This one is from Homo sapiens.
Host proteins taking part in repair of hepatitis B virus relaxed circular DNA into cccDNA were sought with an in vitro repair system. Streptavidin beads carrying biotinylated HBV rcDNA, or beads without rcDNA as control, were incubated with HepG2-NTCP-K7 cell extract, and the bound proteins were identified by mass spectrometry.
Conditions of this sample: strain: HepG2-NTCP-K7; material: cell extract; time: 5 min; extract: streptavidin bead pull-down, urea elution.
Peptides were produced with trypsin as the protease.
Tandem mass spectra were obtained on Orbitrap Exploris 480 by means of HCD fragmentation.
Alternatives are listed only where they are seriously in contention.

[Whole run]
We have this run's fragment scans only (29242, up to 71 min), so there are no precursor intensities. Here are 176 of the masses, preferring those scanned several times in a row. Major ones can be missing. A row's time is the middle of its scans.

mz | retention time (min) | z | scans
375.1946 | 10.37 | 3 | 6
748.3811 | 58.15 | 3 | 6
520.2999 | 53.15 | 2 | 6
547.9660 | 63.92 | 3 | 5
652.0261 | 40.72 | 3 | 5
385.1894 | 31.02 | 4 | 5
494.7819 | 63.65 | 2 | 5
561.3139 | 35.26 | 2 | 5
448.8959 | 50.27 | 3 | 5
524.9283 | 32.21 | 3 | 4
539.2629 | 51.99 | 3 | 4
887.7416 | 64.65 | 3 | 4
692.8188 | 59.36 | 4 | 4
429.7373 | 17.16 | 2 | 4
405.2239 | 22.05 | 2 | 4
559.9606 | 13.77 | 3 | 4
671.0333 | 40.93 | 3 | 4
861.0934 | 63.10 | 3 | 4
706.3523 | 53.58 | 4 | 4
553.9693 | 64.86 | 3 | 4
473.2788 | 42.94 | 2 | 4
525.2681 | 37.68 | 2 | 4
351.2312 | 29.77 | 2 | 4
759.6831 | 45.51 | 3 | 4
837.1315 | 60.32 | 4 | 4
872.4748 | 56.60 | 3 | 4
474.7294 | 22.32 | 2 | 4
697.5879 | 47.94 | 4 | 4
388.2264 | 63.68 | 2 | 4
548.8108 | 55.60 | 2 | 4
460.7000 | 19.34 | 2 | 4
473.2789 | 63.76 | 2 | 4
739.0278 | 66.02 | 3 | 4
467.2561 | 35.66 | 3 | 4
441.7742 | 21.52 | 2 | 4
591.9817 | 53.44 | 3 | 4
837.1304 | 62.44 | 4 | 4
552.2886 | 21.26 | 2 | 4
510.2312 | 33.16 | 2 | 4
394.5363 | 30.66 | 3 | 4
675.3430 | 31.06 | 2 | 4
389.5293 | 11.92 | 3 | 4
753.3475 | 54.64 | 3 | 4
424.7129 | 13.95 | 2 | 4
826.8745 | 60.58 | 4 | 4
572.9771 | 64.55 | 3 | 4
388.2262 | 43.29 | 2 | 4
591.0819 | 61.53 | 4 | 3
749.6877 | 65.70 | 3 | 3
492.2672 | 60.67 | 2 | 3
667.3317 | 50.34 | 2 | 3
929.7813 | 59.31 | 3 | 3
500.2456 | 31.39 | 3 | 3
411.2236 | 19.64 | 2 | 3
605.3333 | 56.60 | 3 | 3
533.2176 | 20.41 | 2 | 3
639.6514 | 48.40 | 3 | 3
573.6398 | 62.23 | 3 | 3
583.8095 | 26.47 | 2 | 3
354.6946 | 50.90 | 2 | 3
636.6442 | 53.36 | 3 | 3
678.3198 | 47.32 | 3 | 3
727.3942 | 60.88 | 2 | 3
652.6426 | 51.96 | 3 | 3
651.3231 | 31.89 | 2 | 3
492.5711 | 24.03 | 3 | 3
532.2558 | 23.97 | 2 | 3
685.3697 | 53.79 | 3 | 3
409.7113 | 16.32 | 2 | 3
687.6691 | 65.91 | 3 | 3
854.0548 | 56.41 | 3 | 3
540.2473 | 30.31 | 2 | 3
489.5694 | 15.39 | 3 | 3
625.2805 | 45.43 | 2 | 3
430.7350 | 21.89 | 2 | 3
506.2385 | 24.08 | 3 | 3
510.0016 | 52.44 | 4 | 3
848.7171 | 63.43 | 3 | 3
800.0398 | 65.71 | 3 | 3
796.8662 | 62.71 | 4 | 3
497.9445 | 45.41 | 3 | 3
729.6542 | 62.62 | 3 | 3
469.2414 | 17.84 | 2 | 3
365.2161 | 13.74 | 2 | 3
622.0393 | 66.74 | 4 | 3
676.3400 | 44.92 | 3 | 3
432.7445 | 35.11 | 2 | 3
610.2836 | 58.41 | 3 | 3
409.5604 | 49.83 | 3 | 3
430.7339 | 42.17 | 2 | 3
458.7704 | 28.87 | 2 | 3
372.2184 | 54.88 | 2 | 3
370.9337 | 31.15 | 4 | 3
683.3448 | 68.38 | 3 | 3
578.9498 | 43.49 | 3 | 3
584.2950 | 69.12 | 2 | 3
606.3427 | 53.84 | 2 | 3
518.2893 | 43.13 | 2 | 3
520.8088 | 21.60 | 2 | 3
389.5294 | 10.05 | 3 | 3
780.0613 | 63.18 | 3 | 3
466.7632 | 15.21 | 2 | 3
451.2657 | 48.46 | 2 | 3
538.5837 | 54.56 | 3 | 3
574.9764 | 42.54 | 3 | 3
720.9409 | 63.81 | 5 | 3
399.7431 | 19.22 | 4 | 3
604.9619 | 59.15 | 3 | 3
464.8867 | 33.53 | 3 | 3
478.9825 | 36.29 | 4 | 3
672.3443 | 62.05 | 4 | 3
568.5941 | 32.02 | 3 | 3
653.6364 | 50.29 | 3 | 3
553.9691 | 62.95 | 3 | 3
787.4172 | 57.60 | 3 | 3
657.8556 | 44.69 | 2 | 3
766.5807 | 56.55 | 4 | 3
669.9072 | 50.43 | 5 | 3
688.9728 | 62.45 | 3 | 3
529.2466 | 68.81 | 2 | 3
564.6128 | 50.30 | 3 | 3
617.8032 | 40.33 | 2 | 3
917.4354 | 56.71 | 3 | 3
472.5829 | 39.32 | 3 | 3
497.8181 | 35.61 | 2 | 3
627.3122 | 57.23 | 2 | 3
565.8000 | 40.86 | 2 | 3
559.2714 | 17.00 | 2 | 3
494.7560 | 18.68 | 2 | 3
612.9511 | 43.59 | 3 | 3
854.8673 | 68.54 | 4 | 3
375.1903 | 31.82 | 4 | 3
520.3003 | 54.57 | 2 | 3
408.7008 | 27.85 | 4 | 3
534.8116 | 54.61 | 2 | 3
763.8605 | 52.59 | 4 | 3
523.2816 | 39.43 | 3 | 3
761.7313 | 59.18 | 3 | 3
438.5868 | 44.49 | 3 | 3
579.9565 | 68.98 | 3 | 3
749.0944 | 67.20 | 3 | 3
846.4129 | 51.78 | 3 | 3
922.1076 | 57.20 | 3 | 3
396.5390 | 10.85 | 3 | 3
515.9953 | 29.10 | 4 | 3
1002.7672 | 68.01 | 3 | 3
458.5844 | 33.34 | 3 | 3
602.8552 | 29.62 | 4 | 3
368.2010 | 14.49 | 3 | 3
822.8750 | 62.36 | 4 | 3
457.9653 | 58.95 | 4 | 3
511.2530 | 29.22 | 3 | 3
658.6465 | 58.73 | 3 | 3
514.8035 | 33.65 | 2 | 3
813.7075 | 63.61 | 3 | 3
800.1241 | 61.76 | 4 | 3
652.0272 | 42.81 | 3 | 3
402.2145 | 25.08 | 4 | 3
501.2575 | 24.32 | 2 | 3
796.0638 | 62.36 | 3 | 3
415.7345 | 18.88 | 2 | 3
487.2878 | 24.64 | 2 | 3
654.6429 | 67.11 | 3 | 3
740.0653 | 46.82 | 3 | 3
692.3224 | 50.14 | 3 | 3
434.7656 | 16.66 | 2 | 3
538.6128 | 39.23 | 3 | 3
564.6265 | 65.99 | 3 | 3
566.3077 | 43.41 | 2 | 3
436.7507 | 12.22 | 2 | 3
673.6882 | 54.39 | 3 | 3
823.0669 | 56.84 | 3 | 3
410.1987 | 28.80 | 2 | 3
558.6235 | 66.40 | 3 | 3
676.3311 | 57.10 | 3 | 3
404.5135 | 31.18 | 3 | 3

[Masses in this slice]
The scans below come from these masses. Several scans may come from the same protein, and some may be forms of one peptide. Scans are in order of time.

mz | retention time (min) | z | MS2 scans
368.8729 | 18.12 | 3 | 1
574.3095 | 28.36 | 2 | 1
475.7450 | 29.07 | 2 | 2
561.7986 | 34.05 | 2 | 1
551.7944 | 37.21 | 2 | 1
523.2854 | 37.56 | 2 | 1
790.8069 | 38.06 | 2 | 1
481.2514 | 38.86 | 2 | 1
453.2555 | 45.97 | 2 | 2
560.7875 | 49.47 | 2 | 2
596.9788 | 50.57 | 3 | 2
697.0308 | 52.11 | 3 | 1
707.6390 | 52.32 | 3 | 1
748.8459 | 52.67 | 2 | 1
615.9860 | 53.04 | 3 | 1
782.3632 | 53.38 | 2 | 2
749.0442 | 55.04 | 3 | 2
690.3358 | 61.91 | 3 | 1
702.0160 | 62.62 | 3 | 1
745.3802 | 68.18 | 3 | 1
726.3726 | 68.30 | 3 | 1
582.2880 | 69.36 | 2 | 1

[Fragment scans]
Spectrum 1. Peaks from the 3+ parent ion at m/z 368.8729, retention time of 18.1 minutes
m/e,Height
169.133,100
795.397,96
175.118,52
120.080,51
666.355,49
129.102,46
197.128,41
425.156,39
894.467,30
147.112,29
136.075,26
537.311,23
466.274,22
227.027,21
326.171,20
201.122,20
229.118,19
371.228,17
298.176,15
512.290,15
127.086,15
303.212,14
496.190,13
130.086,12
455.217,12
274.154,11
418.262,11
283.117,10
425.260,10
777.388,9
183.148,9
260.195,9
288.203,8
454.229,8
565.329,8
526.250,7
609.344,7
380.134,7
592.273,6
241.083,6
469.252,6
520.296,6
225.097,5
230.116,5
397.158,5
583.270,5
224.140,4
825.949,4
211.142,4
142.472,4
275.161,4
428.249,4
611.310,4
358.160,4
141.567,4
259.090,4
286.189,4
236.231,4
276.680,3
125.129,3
Proposed peptide: LPVEEAYKR, probability 0.99
Protein: Desmoplakin (DSP, P15924)
Assigned peaks: 795.397: y6 | 175.118: y1 | 666.355: y5 | 894.467: y7 | 136.075: immonium Y | 537.311: y4 | 466.274: y3 | 326.171: internal PVE | 303.212: y2 | 777.388: y6-H2O | 183.148: a2 | 526.250: internal PVEEA | 211.142: b2 | 358.160: internal VEE | 286.189: y2-NH3

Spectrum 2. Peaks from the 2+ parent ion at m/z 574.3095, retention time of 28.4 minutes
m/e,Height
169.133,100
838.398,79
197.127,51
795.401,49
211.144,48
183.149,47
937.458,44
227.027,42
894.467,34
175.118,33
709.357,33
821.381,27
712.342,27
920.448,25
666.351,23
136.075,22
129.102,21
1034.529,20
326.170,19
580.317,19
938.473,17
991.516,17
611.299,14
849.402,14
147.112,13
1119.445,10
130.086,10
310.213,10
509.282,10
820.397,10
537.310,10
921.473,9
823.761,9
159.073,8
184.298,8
Against scan 1, this peptide measures about 43.01 Da heavier. The peaks in common include scan 1's b2 and y1. Moved by the same mass: that scan's y3 to 509.282, y4 to 580.317, y5 to 709.357, y6 to 838.398, y7 to 937.458.
Proposed peptide: LPVEEAYK(carb)R, probability 0.90
Protein: Desmoplakin (DSP, P15924)
Assigned peaks: 169.133: internal PV-CO | 838.398: y6 | 197.127: internal PV | 211.144: b2 | 183.149: a2 | 937.458: y7 | 175.118: y1 | 709.357: y5 | 821.381: y6-NH3 | 920.448: y7-NH3 | 136.075: immonium Y | 1034.529: y8 | 326.170: internal PVE | 580.317: y4 | 310.213: b3 | 509.282: y3 | 820.397: y6-H2O

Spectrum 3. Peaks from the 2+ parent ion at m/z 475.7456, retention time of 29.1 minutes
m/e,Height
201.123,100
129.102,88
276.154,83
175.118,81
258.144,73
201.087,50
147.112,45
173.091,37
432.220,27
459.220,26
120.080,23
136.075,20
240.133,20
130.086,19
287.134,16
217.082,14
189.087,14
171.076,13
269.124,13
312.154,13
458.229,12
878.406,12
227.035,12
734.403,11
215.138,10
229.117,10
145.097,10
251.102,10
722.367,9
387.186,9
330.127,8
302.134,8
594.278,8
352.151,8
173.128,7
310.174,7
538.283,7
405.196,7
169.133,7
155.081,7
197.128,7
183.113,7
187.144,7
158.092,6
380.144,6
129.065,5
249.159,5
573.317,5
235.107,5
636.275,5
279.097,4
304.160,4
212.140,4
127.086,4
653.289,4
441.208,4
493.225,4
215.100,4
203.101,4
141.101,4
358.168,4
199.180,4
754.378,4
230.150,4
Proposed peptide: unknown

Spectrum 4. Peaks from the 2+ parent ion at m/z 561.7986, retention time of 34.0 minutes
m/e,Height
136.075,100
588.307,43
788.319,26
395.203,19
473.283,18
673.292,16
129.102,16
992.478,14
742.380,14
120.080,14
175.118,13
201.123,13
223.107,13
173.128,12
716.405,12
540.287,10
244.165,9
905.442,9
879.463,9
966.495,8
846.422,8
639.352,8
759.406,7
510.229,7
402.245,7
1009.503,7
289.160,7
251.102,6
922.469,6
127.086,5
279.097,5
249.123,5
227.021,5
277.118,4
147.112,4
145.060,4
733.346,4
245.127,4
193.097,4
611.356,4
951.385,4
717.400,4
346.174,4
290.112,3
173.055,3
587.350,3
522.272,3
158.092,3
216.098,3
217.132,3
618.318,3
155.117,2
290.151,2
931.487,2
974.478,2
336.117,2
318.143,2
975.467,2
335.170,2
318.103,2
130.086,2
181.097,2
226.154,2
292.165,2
Proposed peptide: ISYK(carb)DAINR, probability 0.90
Protein: Desmoplakin (DSP, P15924)
Assigned peaks: 136.075: immonium Y | 588.307: y5 | 473.283: y4 | 992.478: y8-NH3 | 742.380: y6-NH3 | 175.118: y1 | 201.123: b2 | 223.107: internal SY-CO | 173.128: a2 | 905.442: y7-NH3 | 759.406: y6 | 402.245: y3 | 1009.503: y8 | 289.160: y2 | 251.102: internal SY | 922.469: y7 | 346.174: b3-H2O | 158.092: y1-NH3 | 335.170: internal YK(carb)

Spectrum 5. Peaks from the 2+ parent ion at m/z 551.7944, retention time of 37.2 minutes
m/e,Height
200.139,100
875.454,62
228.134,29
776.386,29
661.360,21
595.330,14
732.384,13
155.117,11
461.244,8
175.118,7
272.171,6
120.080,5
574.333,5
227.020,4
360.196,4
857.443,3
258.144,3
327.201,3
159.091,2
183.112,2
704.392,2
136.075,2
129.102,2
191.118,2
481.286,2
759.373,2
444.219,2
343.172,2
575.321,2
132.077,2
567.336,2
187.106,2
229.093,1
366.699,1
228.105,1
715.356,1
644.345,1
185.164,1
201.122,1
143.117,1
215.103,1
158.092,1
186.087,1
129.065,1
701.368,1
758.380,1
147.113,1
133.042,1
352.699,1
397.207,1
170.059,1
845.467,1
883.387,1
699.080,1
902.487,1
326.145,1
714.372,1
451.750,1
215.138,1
Proposed peptide: (cam)-GIVDSITGQR, probability 0.70; or anything else, probability 0.30
Protein: Desmoplakin (DSP, P15924), if the peptide is right
Assigned peaks: 200.139: a2 | 875.454: y8 | 228.134: b2 | 776.386: y7 | 661.360: y6 | 461.244: y4 | 175.118: y1 | 574.333: y5 | 360.196: y3 | 857.443: y8-H2O | 327.201: b3 | 183.112: internal SI-H2O | 444.219: y4-NH3 | 343.172: y3-NH3 | 187.106: internal VD-CO | 201.122: internal SI | 215.103: internal VD | 158.092: y1-NH3 | 186.087: internal GQ | 758.380: y7-H2O | 215.138: internal IT

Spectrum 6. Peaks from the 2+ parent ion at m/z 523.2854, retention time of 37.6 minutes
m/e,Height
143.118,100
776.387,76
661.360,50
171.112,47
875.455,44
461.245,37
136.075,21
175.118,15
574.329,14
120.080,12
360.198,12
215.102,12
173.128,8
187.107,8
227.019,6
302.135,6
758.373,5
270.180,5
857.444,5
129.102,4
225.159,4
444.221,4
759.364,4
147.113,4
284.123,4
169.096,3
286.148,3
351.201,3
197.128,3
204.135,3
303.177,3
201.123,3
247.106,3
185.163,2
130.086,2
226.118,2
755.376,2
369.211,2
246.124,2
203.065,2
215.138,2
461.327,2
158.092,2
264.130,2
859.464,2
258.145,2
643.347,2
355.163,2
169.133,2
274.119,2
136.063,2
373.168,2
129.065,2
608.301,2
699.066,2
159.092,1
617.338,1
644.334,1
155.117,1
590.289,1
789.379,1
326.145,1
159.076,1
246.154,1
Proposed peptide: GIVDSITGQR, probability 0.99
Protein: Desmoplakin (DSP, P15924)
Assigned peaks: 143.118: a2 | 776.387: y7 | 661.360: y6 | 171.112: b2 | 875.455: y8 | 461.245: y4 | 175.118: y1 | 574.329: y5 | 360.198: y3 | 215.102: internal VD | 173.128: internal SI-CO | 187.107: internal VD-CO | 302.135: internal VDS | 758.373: y7-H2O | 270.180: b3 | 857.444: y8-H2O | 444.221: y4-NH3 | 759.364: y7-NH3 | 284.123: internal VDS-H2O | 286.148: y2-NH3 | 197.128: internal IT-H2O | 303.177: y2 | 201.123: internal SI | 203.065: internal DS | 215.138: internal IT | 158.092: y1-NH3 | 643.347: y6-H2O | 644.334: y6-NH3 | 159.076: internal TG

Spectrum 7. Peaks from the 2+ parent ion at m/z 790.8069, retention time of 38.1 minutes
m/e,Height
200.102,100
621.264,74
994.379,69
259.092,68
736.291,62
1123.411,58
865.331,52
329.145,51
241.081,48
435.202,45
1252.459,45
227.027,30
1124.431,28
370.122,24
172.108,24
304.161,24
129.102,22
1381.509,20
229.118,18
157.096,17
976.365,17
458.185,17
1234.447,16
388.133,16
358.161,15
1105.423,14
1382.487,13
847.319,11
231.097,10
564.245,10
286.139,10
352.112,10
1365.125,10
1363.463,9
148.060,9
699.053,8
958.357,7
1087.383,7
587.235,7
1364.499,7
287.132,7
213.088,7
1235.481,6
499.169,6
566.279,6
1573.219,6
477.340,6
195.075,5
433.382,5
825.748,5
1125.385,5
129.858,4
Proposed peptide: (carb)-GVEEEEEDGEMRE, probability 0.90
Protein: Small nuclear ribonucleoprotein F (SNRPF, P62306)
Assigned peaks: 200.102: b2 | 621.264: y5 | 994.379: y8 | 259.092: internal EE | 736.291: y6 | 1123.411: y9 | 865.331: y7 | 329.145: b3 | 241.081: internal EE-H2O | 435.202: y3 | 1252.459: y10 | 370.122: internal EEE-H2O | 172.108: a2 | 304.161: y2 | 1381.509: y11 | 229.118: internal VE | 976.365: y8-H2O | 458.185: b4 | 1234.447: y10-H2O | 388.133: internal EEE | 358.161: internal VEE | 1105.423: y9-H2O | 847.319: y7-H2O | 231.097: internal EE-CO | 564.245: y4 | 148.060: y1 | 587.235: b5 | 1364.499: y11-NH3 | 287.132: y2-NH3

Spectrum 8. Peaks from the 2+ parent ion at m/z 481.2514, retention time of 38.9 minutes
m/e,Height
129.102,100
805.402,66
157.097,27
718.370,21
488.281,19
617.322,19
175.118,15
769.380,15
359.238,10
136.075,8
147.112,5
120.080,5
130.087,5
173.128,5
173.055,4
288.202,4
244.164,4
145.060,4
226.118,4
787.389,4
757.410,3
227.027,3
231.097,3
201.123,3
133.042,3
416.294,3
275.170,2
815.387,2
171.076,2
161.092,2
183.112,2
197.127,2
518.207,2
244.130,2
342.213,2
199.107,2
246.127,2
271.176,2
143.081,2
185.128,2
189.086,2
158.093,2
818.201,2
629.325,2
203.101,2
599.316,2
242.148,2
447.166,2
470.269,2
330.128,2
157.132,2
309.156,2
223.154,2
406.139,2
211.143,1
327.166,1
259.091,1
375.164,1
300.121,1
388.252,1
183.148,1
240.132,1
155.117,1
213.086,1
Proposed peptide: (carb)-ISTEEAIR, probability 0.90
Protein: Desmoplakin (DSP, P15924)
Assigned peaks: 129.102: a1 | 805.402: y7 | 157.097: b1 | 718.370: y6 | 488.281: y4 | 617.322: y5 | 175.118: y1 | 359.238: y3 | 288.202: y2 | 226.118: b2-H2O | 231.097: internal TE | 171.076: internal ST-H2O | 161.092: internal ST-CO | 244.130: b2 | 342.213: y3-NH3 | 271.176: y2-NH3 | 185.128: internal AI | 189.086: internal ST | 158.093: y1-NH3 | 203.101: internal TE-CO | 599.316: y5-H2O | 470.269: y4-H2O | 330.128: internal EEA | 157.132: internal AI-CO | 327.166: b3-H2O | 259.091: internal EE | 213.086: internal TE-H2O

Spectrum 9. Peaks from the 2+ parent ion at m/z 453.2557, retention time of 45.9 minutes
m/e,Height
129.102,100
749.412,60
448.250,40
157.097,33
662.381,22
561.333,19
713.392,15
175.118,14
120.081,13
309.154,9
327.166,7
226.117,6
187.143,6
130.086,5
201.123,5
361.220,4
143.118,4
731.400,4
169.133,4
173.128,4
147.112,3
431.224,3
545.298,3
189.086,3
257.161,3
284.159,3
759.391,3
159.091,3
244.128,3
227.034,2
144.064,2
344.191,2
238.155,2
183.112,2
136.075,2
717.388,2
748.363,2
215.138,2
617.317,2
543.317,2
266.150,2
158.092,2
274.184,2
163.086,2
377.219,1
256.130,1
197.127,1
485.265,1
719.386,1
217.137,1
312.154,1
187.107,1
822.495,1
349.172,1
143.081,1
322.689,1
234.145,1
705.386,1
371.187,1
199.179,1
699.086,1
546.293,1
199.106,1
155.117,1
Proposed peptide: (carb)-ISTISSVR, probability 0.90
Protein: Desmoplakin (DSP, P15924)
Assigned peaks: 129.102: a1 | 749.412: y7 | 448.250: y4 | 157.097: b1 | 662.381: y6 | 561.333: y5 | 175.118: y1 | 327.166: b3-H2O | 226.117: b2-H2O | 187.143: internal TI-CO | 201.123: internal IS | 361.220: y3 | 173.128: internal IS-CO | 431.224: y4-NH3 | 189.086: internal ST | 257.161: y2-NH3 | 244.128: b2 | 344.191: y3-NH3 | 183.112: internal IS-H2O | 215.138: internal TI | 158.092: y1-NH3 | 274.184: y2 | 197.127: internal TI-H2O | 187.107: internal SV | 322.689: y6-H2O++

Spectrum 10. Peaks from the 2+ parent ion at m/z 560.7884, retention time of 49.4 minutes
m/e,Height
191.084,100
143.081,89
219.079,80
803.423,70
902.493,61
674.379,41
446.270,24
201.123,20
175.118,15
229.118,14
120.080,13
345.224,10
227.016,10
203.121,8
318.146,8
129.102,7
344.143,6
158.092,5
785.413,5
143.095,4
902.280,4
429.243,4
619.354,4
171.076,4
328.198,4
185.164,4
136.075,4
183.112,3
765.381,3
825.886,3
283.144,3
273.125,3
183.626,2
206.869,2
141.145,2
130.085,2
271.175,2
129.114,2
Proposed peptide: SMVEDITGLR, probability 0.99
Protein: Desmoplakin (DSP, P15924)
Assigned peaks: 191.084: a2 | 219.079: b2 | 803.423: y7 | 902.493: y8 | 674.379: y6 | 446.270: y4 | 201.123: internal VE-CO | 175.118: y1 | 229.118: internal VE | 345.224: y3 | 318.146: b3 | 344.143: internal VED | 158.092: y1-NH3 | 785.413: y7-H2O | 429.243: y4-NH3 | 328.198: y3-NH3 | 271.175: y2-NH3 | 129.114: immonium R

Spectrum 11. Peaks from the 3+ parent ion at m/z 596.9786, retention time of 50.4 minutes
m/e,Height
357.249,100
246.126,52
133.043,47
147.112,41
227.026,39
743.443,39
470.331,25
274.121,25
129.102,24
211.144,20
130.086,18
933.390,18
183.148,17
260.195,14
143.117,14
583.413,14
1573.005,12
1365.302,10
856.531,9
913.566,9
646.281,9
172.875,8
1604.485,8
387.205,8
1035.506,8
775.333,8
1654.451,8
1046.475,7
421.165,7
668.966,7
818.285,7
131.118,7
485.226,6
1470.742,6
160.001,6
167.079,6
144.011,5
Proposed peptide: C(cam)IKDEETGLC(cam)LLPLK, probability 0.99
Protein: Desmoplakin (DSP, P15924)
Assigned peaks: 357.249: y3 | 246.126: a2 | 133.043: a1 | 147.112: y1 | 743.443: y6 | 470.331: y4 | 274.121: b2 | 129.102: y1-H2O | 211.144: internal LP | 130.086: y1-NH3 | 933.390: b8 | 183.148: internal LP-CO | 260.195: y2 | 583.413: y5 | 856.531: y7 | 646.281: b5 | 387.205: internal LC(cam)L | 775.333: b6 | 1046.475: b9

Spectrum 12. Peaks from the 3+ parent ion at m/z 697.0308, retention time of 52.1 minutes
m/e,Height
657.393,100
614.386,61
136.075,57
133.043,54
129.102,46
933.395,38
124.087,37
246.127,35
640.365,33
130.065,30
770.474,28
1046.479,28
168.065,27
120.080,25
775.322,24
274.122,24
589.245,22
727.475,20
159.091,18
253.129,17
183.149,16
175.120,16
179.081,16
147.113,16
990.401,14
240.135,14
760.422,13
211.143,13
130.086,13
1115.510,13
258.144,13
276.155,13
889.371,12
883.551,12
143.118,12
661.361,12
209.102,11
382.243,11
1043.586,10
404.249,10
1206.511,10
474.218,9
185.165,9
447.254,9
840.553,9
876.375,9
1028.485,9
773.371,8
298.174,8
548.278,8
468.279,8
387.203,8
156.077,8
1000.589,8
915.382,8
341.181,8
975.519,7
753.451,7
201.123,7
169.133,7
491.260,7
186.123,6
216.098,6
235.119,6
Compared with scan 11, the neutral mass is about 300.16 Da heavier. Recurring here: that scan's b2, b6, b8, b9 and y1. Moved by the same mass: that scan's y3 to 657.393 (y5 here), y4 to 770.474 (y6 here), y5 to 883.551 (y7 here), y6 to 1043.586 (y8 here).
Proposed peptide: C(cam)IKDEETGLC(cam)LLPLK(carb)EK, probability 0.90
Protein: Desmoplakin (DSP, P15924)
Assigned peaks: 657.393: y5 | 133.043: a1 | 129.102: y1-H2O | 933.395: b8 | 246.127: a2 | 640.365: y5-NH3 | 770.474: y6 | 1046.479: b9 | 775.322: b6 | 274.122: b2 | 183.149: internal LP-CO | 147.113: y1 | 211.143: internal LP | 130.086: y1-NH3 | 258.144: y2-H2O | 276.155: y2 | 883.551: y7 | 382.243: internal PLK(carb) | 1043.586: y8 | 1206.511: b10 | 447.254: y3 | 876.375: b7 | 387.203: internal LC(cam)L | 915.382: b8-H2O | 753.451: y6-NH3

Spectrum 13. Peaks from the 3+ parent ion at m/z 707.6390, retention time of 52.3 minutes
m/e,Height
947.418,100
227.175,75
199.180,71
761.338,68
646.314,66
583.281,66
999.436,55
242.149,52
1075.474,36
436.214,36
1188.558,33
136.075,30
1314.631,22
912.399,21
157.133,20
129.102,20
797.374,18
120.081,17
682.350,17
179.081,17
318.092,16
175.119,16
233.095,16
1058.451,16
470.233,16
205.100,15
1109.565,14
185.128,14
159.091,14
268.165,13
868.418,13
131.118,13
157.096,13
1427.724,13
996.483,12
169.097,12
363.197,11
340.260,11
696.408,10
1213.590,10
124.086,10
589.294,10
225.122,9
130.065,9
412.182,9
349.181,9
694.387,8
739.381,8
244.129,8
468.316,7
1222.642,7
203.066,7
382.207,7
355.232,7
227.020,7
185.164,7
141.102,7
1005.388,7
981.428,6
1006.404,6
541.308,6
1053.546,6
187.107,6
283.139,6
Proposed peptide: N(deam)GVGTSSSMGSGVSDDVFSSSR, probability 0.80; or anything else, probability 0.20
Protein: Desmoplakin (DSP, P15924), if the peptide is right
Assigned peaks: 583.281: y5 | 999.436: y9 | 436.214: y4 | 912.399: y8 | 797.374: y7 | 120.081: immonium F | 682.350: y6 | 318.092: internal SDD | 175.119: y1 | 412.182: b5-H2O | 349.181: y3 | 244.129: a3 | 1005.388: b12-H2O | 981.428: y9-H2O | 283.139: y5-H2O++

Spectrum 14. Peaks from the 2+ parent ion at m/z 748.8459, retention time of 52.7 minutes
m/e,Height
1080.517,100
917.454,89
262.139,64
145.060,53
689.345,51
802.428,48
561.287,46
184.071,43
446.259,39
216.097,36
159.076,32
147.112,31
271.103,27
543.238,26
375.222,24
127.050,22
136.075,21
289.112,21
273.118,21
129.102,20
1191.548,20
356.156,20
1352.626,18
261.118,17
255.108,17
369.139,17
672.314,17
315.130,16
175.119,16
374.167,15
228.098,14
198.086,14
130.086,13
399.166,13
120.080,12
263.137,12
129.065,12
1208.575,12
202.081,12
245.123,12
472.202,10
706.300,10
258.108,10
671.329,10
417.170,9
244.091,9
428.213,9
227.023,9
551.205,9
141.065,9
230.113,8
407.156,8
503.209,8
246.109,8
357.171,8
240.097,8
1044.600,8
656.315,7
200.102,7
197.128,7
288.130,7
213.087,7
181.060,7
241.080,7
Proposed peptide: (carb)-TGSQYDIQDAIDK, probability 0.90
Protein: Desmoplakin (DSP, P15924)
Assigned peaks: 1080.517: y9 | 917.454: y8 | 262.139: y2 | 145.060: b1 | 689.345: y6 | 802.428: y7 | 561.287: y5 | 184.071: b2-H2O | 446.259: y4 | 216.097: internal SQ | 147.112: y1 | 271.103: b3-H2O | 375.222: y3 | 136.075: immonium Y | 289.112: b3 | 273.118: internal GSQ | 129.102: y1-H2O | 1191.548: y10-NH3 | 1352.626: y12 | 261.118: a3 | 255.108: internal GSQ-H2O | 672.314: y6-NH3 | 315.130: internal QDA | 198.086: internal SQ-H2O | 130.086: y1-NH3 | 1208.575: y10 | 202.081: b2 | 472.202: internal DIQD | 671.329: y6-H2O | 417.170: b4 | 244.091: internal QD | 428.213: internal IQDA | 407.156: internal QYD

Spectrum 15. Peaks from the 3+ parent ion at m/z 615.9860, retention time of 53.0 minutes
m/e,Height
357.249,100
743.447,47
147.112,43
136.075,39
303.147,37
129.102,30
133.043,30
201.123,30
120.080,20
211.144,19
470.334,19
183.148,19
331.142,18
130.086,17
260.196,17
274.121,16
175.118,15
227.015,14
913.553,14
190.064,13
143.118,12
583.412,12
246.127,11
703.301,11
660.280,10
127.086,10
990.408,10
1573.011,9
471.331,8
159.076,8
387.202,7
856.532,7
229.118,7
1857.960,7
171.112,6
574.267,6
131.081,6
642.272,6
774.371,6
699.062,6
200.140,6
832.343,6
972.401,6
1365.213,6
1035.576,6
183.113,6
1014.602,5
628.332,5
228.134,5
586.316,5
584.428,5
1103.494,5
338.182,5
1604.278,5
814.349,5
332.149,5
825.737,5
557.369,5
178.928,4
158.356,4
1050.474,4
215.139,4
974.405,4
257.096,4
Compared with scan 11, this peptide measures about 57.02 Da heavier. The peaks in common include that scan's y1, y2, y3, y4, y5, y6 and y7. Shifted by that mass: scan 11's b2 to 331.142, b5 to 703.301, b6 to 832.343, b8 to 990.408, b9 to 1103.494.
Proposed peptide: (cam)-C(cam)IKDEETGLC(cam)LLPLK, probability 0.50; or C(cam)IK(cam)DEETGLC(cam)LLPLK, probability 0.20; or anything else, probability 0.30
Protein: Desmoplakin (DSP, P15924), if the peptide is right
Assigned peaks for the first candidate: 357.249: y3 | 743.447: y6 | 147.112: y1 | 303.147: a2 | 129.102: y1-H2O | 133.043: immonium C(cam) | 211.144: internal LP | 470.334: y4 | 183.148: internal LP-CO | 331.142: b2 | 130.086: y1-NH3 | 260.196: y2 | 274.121: internal LC(cam) | 913.553: y8 | 190.064: a1 | 143.118: internal GL-CO | 583.412: y5 | 246.127: internal LC(cam)-CO | 703.301: b5 | 990.408: b8 | 159.076: internal TG | 387.202: internal LC(cam)L | 856.532: y7 | 171.112: internal GL | 574.267: b4 | 131.081: internal TG-CO | 832.343: b6 | 972.401: b8-H2O | 1014.602: y9 | 628.332: y11-NH3++ | 1103.494: b9 | 814.349: b6-H2O

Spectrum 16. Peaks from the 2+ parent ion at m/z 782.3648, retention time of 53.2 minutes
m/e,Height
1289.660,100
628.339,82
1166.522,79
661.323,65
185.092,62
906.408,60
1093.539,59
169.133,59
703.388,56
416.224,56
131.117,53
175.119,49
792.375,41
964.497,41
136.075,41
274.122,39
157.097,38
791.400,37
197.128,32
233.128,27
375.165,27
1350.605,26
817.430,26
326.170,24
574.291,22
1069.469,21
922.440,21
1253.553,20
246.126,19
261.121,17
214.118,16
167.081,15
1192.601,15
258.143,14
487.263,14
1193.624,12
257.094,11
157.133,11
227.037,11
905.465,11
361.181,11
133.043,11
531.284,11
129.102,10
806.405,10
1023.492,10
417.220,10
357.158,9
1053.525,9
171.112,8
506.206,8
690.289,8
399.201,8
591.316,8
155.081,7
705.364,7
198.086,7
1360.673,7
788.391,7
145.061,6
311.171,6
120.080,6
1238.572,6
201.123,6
Proposed peptide: (carb)-GLPSPYNMSSAPGSR, probability 0.85; or anything else, probability 0.15
Protein: Desmoplakin (DSP, P15924)
Assigned peaks: 1166.522: y11 | 661.323: y7 | 906.408: y9 | 416.224: y4 | 175.119: y1 | 136.075: immonium Y | 375.165: internal PYN | 1350.605: y13 | 574.291: y6 | 1069.469: y10 | 1253.553: y12 | 214.118: b2 | 487.263: y5 | 506.206: internal PYNM | 690.289: internal PSPYNM | 399.201: y4-NH3 | 311.171: b3

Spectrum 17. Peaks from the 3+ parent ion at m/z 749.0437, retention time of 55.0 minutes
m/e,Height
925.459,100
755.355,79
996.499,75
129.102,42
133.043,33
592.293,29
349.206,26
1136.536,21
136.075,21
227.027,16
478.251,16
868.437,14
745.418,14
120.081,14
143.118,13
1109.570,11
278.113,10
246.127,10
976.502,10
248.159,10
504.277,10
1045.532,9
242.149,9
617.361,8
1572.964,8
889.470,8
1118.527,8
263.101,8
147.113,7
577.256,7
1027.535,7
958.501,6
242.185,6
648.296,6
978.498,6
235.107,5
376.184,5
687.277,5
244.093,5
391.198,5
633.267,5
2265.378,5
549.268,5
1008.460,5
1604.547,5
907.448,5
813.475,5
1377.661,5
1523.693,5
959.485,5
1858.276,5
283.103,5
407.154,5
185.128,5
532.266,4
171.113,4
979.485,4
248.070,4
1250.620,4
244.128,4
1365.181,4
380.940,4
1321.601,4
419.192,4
Proposed peptide: IKDFLQGSSC(cam)IAGIYNETTK, probability 0.99
Protein: Desmoplakin (DSP, P15924)
Assigned peaks: 925.459: y8 | 755.355: y6 | 996.499: y9 | 129.102: y1-H2O | 133.043: immonium C(cam) | 592.293: y5 | 349.206: y3 | 1136.536: b10 | 136.075: immonium Y | 478.251: y4 | 868.437: y7 | 745.418: b6 | 120.081: immonium F | 143.118: internal GI-CO | 1109.570: y10 | 278.113: internal YN | 976.502: b9 | 248.159: y2 | 504.277: b4 | 242.149: internal LQ | 617.361: b5 | 889.470: b8 | 1118.527: b10-H2O | 263.101: internal DF | 147.113: y1 | 958.501: b9-H2O | 242.185: b2 | 978.498: y9-H2O | 235.107: internal DF-CO | 376.184: internal DFL | 244.093: internal NE | 391.198: internal KDF | 907.448: y8-H2O | 1377.661: b13 | 959.485: b9-NH3 | 407.154: internal YNE | 185.128: internal IA | 171.113: internal GI | 979.485: y9-NH3 | 248.070: internal SC(cam) | 244.128: b4-NH3++

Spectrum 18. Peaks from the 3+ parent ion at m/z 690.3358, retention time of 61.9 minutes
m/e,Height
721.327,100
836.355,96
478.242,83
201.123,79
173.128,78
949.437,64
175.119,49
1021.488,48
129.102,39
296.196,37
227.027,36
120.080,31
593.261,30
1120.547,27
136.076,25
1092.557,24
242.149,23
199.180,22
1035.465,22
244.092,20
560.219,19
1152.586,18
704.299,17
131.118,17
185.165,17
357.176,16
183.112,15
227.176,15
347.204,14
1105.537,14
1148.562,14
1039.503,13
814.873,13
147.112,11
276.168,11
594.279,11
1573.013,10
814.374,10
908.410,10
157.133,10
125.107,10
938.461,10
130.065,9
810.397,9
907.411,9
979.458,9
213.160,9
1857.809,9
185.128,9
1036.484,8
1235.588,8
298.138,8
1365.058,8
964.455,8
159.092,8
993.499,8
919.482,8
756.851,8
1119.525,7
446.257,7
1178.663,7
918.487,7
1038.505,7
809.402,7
Proposed peptide: LSLQDAVSQGVIDQDMATR with a sodium ion in place of a proton (+21.982 Da) (unlocalised), probability 0.90
Protein: Desmoplakin (DSP, P15924)
Assigned peaks: 721.327: y6 | 836.355: y7 | 478.242: y4 | 201.123: b2 | 173.128: a2 | 949.437: y8 | 175.119: y1 | 1021.488: b10 | 296.196: b3-H2O | 593.261: y5 | 1120.547: b11 | 1092.557: a11 | 242.149: internal LQ | 244.092: internal DQ | 704.299: y6-NH3 | 185.165: internal VI-CO | 357.176: internal IDQ | 183.112: b2-H2O | 347.204: y3 | 1105.537: y10 | 814.873: y15++ 13C | 276.168: y2 | 814.374: y15++ | 213.160: internal VI | 964.455: b9 | 993.499: a10

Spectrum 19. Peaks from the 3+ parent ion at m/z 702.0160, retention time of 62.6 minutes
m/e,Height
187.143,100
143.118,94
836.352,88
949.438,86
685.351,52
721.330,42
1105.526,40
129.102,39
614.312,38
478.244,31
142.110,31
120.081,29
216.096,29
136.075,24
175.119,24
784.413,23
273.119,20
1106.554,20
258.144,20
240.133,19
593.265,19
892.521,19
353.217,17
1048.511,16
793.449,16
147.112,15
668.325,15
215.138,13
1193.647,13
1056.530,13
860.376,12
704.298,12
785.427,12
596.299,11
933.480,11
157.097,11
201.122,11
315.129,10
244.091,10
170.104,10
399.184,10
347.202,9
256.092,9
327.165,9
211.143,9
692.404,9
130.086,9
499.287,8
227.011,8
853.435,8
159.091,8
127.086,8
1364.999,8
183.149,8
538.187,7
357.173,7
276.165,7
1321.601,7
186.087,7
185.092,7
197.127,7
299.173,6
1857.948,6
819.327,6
Compared with scan 18, this peptide measures about 35.04 Da heavier. Recurring here: that scan's y2, y3, y4, y5, y6, y7, y8 and y10. Shifted by that mass: scan 18's b10 to 1056.530.
Proposed peptide: (cam)-LSLQDAVSQGVIDQDMATR, probability 0.70; or anything else, probability 0.30
Protein: Desmoplakin (DSP, P15924), if the peptide is right
Assigned peaks: 143.118: a1 | 836.352: y7 | 949.438: y8 | 685.351: b6 | 721.330: y6 | 1105.526: y10 | 129.102: internal GV-CO | 614.312: b5 | 478.244: y4 | 216.096: internal SQ | 175.119: y1 | 784.413: b7 | 273.119: internal SQG | 258.144: b2 | 240.133: b2-H2O | 593.265: y5 | 353.217: b3-H2O | 1048.511: y9 | 668.325: b6-NH3 | 1056.530: b10 | 704.298: y6-NH3 | 596.299: b5-H2O | 157.097: internal GV | 201.122: internal SL | 315.129: internal QDA | 244.091: internal QD | 347.202: y3 | 499.287: b4 | 853.435: b8-H2O | 357.173: internal LQD | 276.165: y2 | 186.087: internal QG | 819.327: y7-NH3

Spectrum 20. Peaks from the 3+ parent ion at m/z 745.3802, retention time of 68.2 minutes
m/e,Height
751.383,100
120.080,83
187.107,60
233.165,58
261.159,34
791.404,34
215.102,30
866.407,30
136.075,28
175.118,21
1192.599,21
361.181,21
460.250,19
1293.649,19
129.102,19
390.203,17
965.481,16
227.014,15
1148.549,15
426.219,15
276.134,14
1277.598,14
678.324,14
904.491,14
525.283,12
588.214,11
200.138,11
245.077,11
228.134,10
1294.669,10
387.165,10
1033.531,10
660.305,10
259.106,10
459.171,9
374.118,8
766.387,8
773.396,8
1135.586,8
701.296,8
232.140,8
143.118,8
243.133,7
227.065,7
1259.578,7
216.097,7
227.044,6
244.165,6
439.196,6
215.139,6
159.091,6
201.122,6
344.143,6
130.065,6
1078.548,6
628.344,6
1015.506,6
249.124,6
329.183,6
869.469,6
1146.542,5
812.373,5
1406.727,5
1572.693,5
Proposed peptide: FLEFQYLTGGLVDPEVH(cam)GR, probability 0.90
Protein: Desmoplakin (DSP, P15924)
Assigned peaks: 751.383: y6 | 120.080: immonium F | 187.107: internal VD-CO | 233.165: a2 | 261.159: b2 | 215.102: internal VD | 866.407: y7 | 136.075: immonium Y | 175.118: y1 | 1192.599: y11 | 1293.649: y12 | 390.203: b3 | 965.481: y8 | 426.219: y3 | 276.134: internal FQ | 525.283: y4 | 228.134: internal GGL | 1135.586: y10 | 232.140: y2 | 243.133: internal LE | 216.097: internal TGG | 439.196: internal FQY | 215.139: internal LT | 1078.548: y9 | 329.183: internal LTGG | 1406.727: y13

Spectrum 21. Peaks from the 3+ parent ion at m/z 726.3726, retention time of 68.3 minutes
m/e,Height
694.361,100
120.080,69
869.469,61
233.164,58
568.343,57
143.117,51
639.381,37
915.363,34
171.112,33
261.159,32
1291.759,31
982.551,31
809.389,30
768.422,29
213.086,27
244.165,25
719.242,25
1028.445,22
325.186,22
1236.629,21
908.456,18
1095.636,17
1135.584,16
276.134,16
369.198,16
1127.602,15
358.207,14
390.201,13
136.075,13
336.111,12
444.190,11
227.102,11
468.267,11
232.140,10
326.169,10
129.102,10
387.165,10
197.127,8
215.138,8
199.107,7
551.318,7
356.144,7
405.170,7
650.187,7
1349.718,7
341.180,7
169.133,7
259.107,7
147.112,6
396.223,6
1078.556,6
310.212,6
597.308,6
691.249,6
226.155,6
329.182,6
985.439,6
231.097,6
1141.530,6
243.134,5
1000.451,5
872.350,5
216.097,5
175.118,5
Relative to scan 20, this peptide measures about 57.02 Da lighter. Shared peaks include that scan's b2, b3, y1 and y2. Shifted by that mass: that scan's y3 to 369.198, y4 to 468.267, y6 to 694.361, y7 to 809.389, y8 to 908.456.
Proposed peptide: FLEFQYLTGGLVDPEVHGR, probability 0.99
Protein: Desmoplakin (DSP, P15924)
Assigned peaks: 694.361: y6 | 120.080: immonium F | 233.164: a2 | 261.159: b2 | 809.389: y7 | 1236.629: y12 | 908.456: y8 | 1135.584: y11 | 369.198: y3 | 390.201: b3 | 136.075: immonium Y | 468.267: y4 | 232.140: y2 | 326.169: internal PEV | 1349.718: y13 | 1078.556: y10 | 597.308: y5 | 329.182: internal LTGG | 216.097: internal TGG | 175.118: y1

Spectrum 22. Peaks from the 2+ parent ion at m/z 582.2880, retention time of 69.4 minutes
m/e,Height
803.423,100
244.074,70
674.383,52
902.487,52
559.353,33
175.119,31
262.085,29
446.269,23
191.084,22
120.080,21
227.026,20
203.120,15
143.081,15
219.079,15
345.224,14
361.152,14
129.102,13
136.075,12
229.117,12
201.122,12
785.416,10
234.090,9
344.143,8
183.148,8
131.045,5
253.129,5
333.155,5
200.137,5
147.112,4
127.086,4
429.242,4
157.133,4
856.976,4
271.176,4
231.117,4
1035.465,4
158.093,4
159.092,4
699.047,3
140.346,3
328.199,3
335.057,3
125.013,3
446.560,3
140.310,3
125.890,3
Compared with scan 10, the neutral mass is about 43.00 Da heavier. Shared peaks include scan 10's y1, y3, y4, y6, y7 and y8. Moved by the same mass: scan 10's b2 to 262.085, b3 to 361.152.
Proposed peptide: (carb)-SMVEDITGLR, probability 0.90
Protein: Desmoplakin (DSP, P15924)
Assigned peaks: 803.423: y7 | 244.074: b2-H2O | 674.383: y6 | 902.487: y8 | 559.353: y5 | 175.119: y1 | 262.085: b2 | 446.269: y4 | 203.120: internal MV-CO | 345.224: y3 | 361.152: b3 | 229.117: internal VE | 201.122: internal VE-CO | 785.416: y7-H2O | 234.090: a2 | 344.143: internal VED | 131.045: b1 | 333.155: a3 | 429.242: y4-NH3 | 271.176: y2-NH3 | 231.117: internal MV | 158.093: y1-NH3 | 328.199: y3-NH3

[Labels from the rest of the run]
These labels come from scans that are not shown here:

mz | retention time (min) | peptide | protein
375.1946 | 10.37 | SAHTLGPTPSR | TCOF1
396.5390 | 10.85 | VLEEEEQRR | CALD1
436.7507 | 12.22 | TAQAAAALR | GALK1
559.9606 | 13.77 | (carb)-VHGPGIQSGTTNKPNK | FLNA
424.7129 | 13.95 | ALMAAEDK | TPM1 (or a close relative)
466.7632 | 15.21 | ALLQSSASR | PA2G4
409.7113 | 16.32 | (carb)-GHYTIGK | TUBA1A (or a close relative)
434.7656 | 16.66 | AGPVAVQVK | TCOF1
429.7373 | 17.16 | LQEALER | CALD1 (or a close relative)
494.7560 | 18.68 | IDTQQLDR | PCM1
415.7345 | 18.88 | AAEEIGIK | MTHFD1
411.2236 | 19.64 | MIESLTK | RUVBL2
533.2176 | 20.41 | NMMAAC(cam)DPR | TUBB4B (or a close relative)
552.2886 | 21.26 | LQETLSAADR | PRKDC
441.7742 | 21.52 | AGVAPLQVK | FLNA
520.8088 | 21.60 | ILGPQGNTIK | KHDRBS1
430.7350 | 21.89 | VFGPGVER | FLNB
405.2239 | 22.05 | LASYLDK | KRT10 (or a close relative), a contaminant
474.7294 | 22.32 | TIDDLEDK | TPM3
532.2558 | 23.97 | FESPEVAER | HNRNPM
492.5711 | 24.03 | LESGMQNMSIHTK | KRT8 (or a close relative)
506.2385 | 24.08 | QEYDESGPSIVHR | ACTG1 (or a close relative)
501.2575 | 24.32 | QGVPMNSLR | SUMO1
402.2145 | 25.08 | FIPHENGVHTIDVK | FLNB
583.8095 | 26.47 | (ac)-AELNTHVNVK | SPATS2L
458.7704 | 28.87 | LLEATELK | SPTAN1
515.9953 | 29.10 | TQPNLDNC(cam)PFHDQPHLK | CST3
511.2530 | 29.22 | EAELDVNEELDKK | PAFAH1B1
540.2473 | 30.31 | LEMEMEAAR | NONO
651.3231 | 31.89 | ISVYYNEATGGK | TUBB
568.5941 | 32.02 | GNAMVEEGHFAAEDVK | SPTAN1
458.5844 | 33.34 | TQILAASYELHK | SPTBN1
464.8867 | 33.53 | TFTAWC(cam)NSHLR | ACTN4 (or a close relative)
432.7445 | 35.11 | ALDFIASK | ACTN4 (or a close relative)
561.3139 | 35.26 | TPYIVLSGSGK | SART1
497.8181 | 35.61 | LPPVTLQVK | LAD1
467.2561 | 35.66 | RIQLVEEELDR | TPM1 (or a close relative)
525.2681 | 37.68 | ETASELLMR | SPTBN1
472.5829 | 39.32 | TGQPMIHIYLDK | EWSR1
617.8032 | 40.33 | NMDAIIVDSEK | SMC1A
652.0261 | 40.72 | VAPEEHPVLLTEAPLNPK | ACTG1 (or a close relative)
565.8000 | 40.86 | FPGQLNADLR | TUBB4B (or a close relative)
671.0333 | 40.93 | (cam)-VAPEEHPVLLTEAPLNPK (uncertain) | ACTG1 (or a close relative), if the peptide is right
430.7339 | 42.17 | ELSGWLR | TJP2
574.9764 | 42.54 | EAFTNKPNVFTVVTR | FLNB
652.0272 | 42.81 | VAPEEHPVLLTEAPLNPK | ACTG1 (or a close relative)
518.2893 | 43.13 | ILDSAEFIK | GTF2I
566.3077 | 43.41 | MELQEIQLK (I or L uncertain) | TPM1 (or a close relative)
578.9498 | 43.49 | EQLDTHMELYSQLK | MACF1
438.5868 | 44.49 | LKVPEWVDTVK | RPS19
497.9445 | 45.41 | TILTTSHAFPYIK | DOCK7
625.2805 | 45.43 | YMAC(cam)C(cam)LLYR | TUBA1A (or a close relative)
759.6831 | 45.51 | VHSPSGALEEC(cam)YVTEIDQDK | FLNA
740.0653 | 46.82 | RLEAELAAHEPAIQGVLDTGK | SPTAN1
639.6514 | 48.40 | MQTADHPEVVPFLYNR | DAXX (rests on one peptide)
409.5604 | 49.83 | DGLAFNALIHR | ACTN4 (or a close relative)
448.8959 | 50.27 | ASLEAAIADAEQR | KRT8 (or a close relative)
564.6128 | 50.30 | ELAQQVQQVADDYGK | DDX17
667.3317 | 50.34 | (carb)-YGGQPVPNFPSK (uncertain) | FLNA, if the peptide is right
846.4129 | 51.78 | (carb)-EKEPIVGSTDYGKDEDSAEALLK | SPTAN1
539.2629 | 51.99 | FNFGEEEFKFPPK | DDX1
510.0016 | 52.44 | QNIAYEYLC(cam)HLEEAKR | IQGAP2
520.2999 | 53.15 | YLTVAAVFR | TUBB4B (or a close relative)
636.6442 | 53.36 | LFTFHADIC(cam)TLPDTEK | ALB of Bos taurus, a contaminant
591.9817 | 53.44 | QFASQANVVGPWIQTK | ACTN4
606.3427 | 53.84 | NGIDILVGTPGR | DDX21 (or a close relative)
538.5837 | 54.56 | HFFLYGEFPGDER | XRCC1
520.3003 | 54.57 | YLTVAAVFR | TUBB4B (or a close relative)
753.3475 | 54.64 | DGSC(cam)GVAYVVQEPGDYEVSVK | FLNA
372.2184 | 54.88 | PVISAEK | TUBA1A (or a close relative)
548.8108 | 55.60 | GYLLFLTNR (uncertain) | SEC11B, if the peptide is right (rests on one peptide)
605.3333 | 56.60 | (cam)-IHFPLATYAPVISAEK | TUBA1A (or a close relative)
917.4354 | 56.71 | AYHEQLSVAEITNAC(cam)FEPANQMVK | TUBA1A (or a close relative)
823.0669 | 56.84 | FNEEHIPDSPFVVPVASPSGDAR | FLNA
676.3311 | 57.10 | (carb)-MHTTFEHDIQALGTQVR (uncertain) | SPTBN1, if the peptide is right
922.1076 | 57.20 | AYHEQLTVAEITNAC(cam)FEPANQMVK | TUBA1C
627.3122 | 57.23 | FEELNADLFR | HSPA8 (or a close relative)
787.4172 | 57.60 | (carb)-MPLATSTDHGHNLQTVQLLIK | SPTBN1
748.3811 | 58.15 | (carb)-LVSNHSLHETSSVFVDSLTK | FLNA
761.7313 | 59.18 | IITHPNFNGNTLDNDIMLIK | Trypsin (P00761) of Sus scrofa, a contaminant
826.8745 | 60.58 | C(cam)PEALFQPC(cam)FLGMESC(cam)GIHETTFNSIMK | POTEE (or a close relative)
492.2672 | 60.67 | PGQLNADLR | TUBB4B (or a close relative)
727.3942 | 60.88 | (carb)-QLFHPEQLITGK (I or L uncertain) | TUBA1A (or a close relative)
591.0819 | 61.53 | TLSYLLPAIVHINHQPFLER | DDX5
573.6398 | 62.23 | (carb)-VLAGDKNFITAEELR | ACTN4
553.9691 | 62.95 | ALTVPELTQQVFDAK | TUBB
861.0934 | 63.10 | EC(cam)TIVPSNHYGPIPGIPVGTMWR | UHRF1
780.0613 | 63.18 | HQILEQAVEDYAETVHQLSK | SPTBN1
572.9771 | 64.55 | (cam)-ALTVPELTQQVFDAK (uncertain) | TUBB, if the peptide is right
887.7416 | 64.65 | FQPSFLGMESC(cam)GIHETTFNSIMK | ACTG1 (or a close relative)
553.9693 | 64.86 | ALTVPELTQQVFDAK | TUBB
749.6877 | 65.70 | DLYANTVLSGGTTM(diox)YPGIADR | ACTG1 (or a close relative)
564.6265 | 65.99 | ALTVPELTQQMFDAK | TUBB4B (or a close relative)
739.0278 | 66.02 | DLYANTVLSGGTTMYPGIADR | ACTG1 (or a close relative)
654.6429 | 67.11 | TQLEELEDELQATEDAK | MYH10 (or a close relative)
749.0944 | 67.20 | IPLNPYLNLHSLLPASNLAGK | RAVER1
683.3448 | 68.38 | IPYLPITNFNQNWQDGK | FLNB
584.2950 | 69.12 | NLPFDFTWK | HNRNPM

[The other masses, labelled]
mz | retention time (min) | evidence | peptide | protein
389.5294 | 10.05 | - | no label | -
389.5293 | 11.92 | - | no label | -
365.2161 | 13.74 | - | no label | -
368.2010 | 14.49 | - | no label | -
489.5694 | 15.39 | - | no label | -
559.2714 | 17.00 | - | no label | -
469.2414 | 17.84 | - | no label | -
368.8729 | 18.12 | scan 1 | LPVEEAYKR | DSP
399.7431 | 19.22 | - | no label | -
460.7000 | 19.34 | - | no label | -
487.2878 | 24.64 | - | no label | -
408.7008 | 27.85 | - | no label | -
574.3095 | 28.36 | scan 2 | LPVEEAYK(carb)R | DSP
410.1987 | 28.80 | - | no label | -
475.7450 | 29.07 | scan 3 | no label | -
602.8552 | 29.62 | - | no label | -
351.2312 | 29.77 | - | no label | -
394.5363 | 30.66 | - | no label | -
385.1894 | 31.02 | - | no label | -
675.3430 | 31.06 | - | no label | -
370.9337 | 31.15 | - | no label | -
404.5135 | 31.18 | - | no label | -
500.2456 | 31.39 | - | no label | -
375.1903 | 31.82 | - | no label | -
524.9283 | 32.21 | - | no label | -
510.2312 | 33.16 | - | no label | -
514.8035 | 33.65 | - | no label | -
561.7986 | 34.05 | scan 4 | ISYK(carb)DAINR | DSP
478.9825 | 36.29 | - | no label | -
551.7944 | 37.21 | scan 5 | (cam)-GIVDSITGQR (uncertain) | DSP, if the peptide is right
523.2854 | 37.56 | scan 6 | GIVDSITGQR | DSP
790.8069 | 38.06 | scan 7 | (carb)-GVEEEEEDGEMRE | SNRPF
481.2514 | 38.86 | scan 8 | (carb)-ISTEEAIR | DSP
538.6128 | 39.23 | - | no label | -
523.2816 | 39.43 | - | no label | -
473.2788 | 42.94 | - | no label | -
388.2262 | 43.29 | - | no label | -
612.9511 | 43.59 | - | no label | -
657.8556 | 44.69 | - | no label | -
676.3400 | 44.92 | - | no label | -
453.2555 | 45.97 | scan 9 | (carb)-ISTISSVR | DSP
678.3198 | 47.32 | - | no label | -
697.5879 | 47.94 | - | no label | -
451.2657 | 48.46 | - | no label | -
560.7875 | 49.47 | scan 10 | SMVEDITGLR | DSP
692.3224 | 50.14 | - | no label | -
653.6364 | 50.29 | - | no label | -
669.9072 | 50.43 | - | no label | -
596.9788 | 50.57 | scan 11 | C(cam)IKDEETGLC(cam)LLPLK | DSP
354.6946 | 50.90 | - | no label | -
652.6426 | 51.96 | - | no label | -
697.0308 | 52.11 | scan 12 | C(cam)IKDEETGLC(cam)LLPLK(carb)EK | DSP
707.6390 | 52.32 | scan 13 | N(deam)GVGTSSSMGSGVSDDVFSSSR (uncertain) | DSP, if the peptide is right
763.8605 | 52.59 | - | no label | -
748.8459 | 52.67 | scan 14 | (carb)-TGSQYDIQDAIDK | DSP
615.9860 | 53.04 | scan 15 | (cam)-C(cam)IKDEETGLC(cam)LLPLK (uncertain) | DSP, if the peptide is right
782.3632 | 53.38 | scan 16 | (carb)-GLPSPYNMSSAPGSR | DSP
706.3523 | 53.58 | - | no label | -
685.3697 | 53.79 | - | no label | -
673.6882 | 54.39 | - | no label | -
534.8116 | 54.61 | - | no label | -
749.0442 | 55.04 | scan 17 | IKDFLQGSSC(cam)IAGIYNETTK | DSP
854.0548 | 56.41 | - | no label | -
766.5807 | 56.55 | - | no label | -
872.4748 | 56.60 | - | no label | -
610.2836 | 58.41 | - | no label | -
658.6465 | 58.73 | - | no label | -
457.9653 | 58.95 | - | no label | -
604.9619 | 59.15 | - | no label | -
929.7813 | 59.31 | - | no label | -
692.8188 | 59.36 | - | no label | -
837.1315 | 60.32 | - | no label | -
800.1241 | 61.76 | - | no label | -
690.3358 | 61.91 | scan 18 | LSLQDAVSQGVIDQDMATR with a sodium ion in place of a proton (+21.982 Da) (unlocalised) | DSP
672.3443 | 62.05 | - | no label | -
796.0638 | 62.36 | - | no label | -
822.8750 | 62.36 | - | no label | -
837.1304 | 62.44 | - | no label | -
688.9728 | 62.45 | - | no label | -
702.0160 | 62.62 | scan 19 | (cam)-LSLQDAVSQGVIDQDMATR (uncertain) | DSP, if the peptide is right
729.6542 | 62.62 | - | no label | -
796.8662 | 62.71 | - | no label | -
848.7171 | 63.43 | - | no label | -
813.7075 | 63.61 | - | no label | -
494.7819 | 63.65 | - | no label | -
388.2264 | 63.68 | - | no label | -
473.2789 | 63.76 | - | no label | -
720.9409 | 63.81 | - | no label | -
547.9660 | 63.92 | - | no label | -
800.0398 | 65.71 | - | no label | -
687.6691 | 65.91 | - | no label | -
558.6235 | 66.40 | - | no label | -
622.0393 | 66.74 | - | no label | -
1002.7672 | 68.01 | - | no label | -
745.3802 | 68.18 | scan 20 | FLEFQYLTGGLVDPEVH(cam)GR | DSP
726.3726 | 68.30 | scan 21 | FLEFQYLTGGLVDPEVHGR | DSP
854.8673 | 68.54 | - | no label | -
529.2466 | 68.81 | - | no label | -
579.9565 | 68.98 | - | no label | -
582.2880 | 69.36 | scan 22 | (carb)-SMVEDITGLR | DSP

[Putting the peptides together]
- Scans 1, 2, 4, 6, 8, 9, 10, 11, 12, 14, 16, 17, 18, 20, 21 and 22: 13 peptides of Desmoplakin (DSP, P15924). These scans cover residues 2250-2269, 2310-2318, 2433-2449, 2524-2536, 2593-2600, 2640-2649, 2669-2687, 2726-2752, 2783-2801 and 2812-2826 of its 2871 residues. Scans 5, 13, 15 and 19 may belong here too.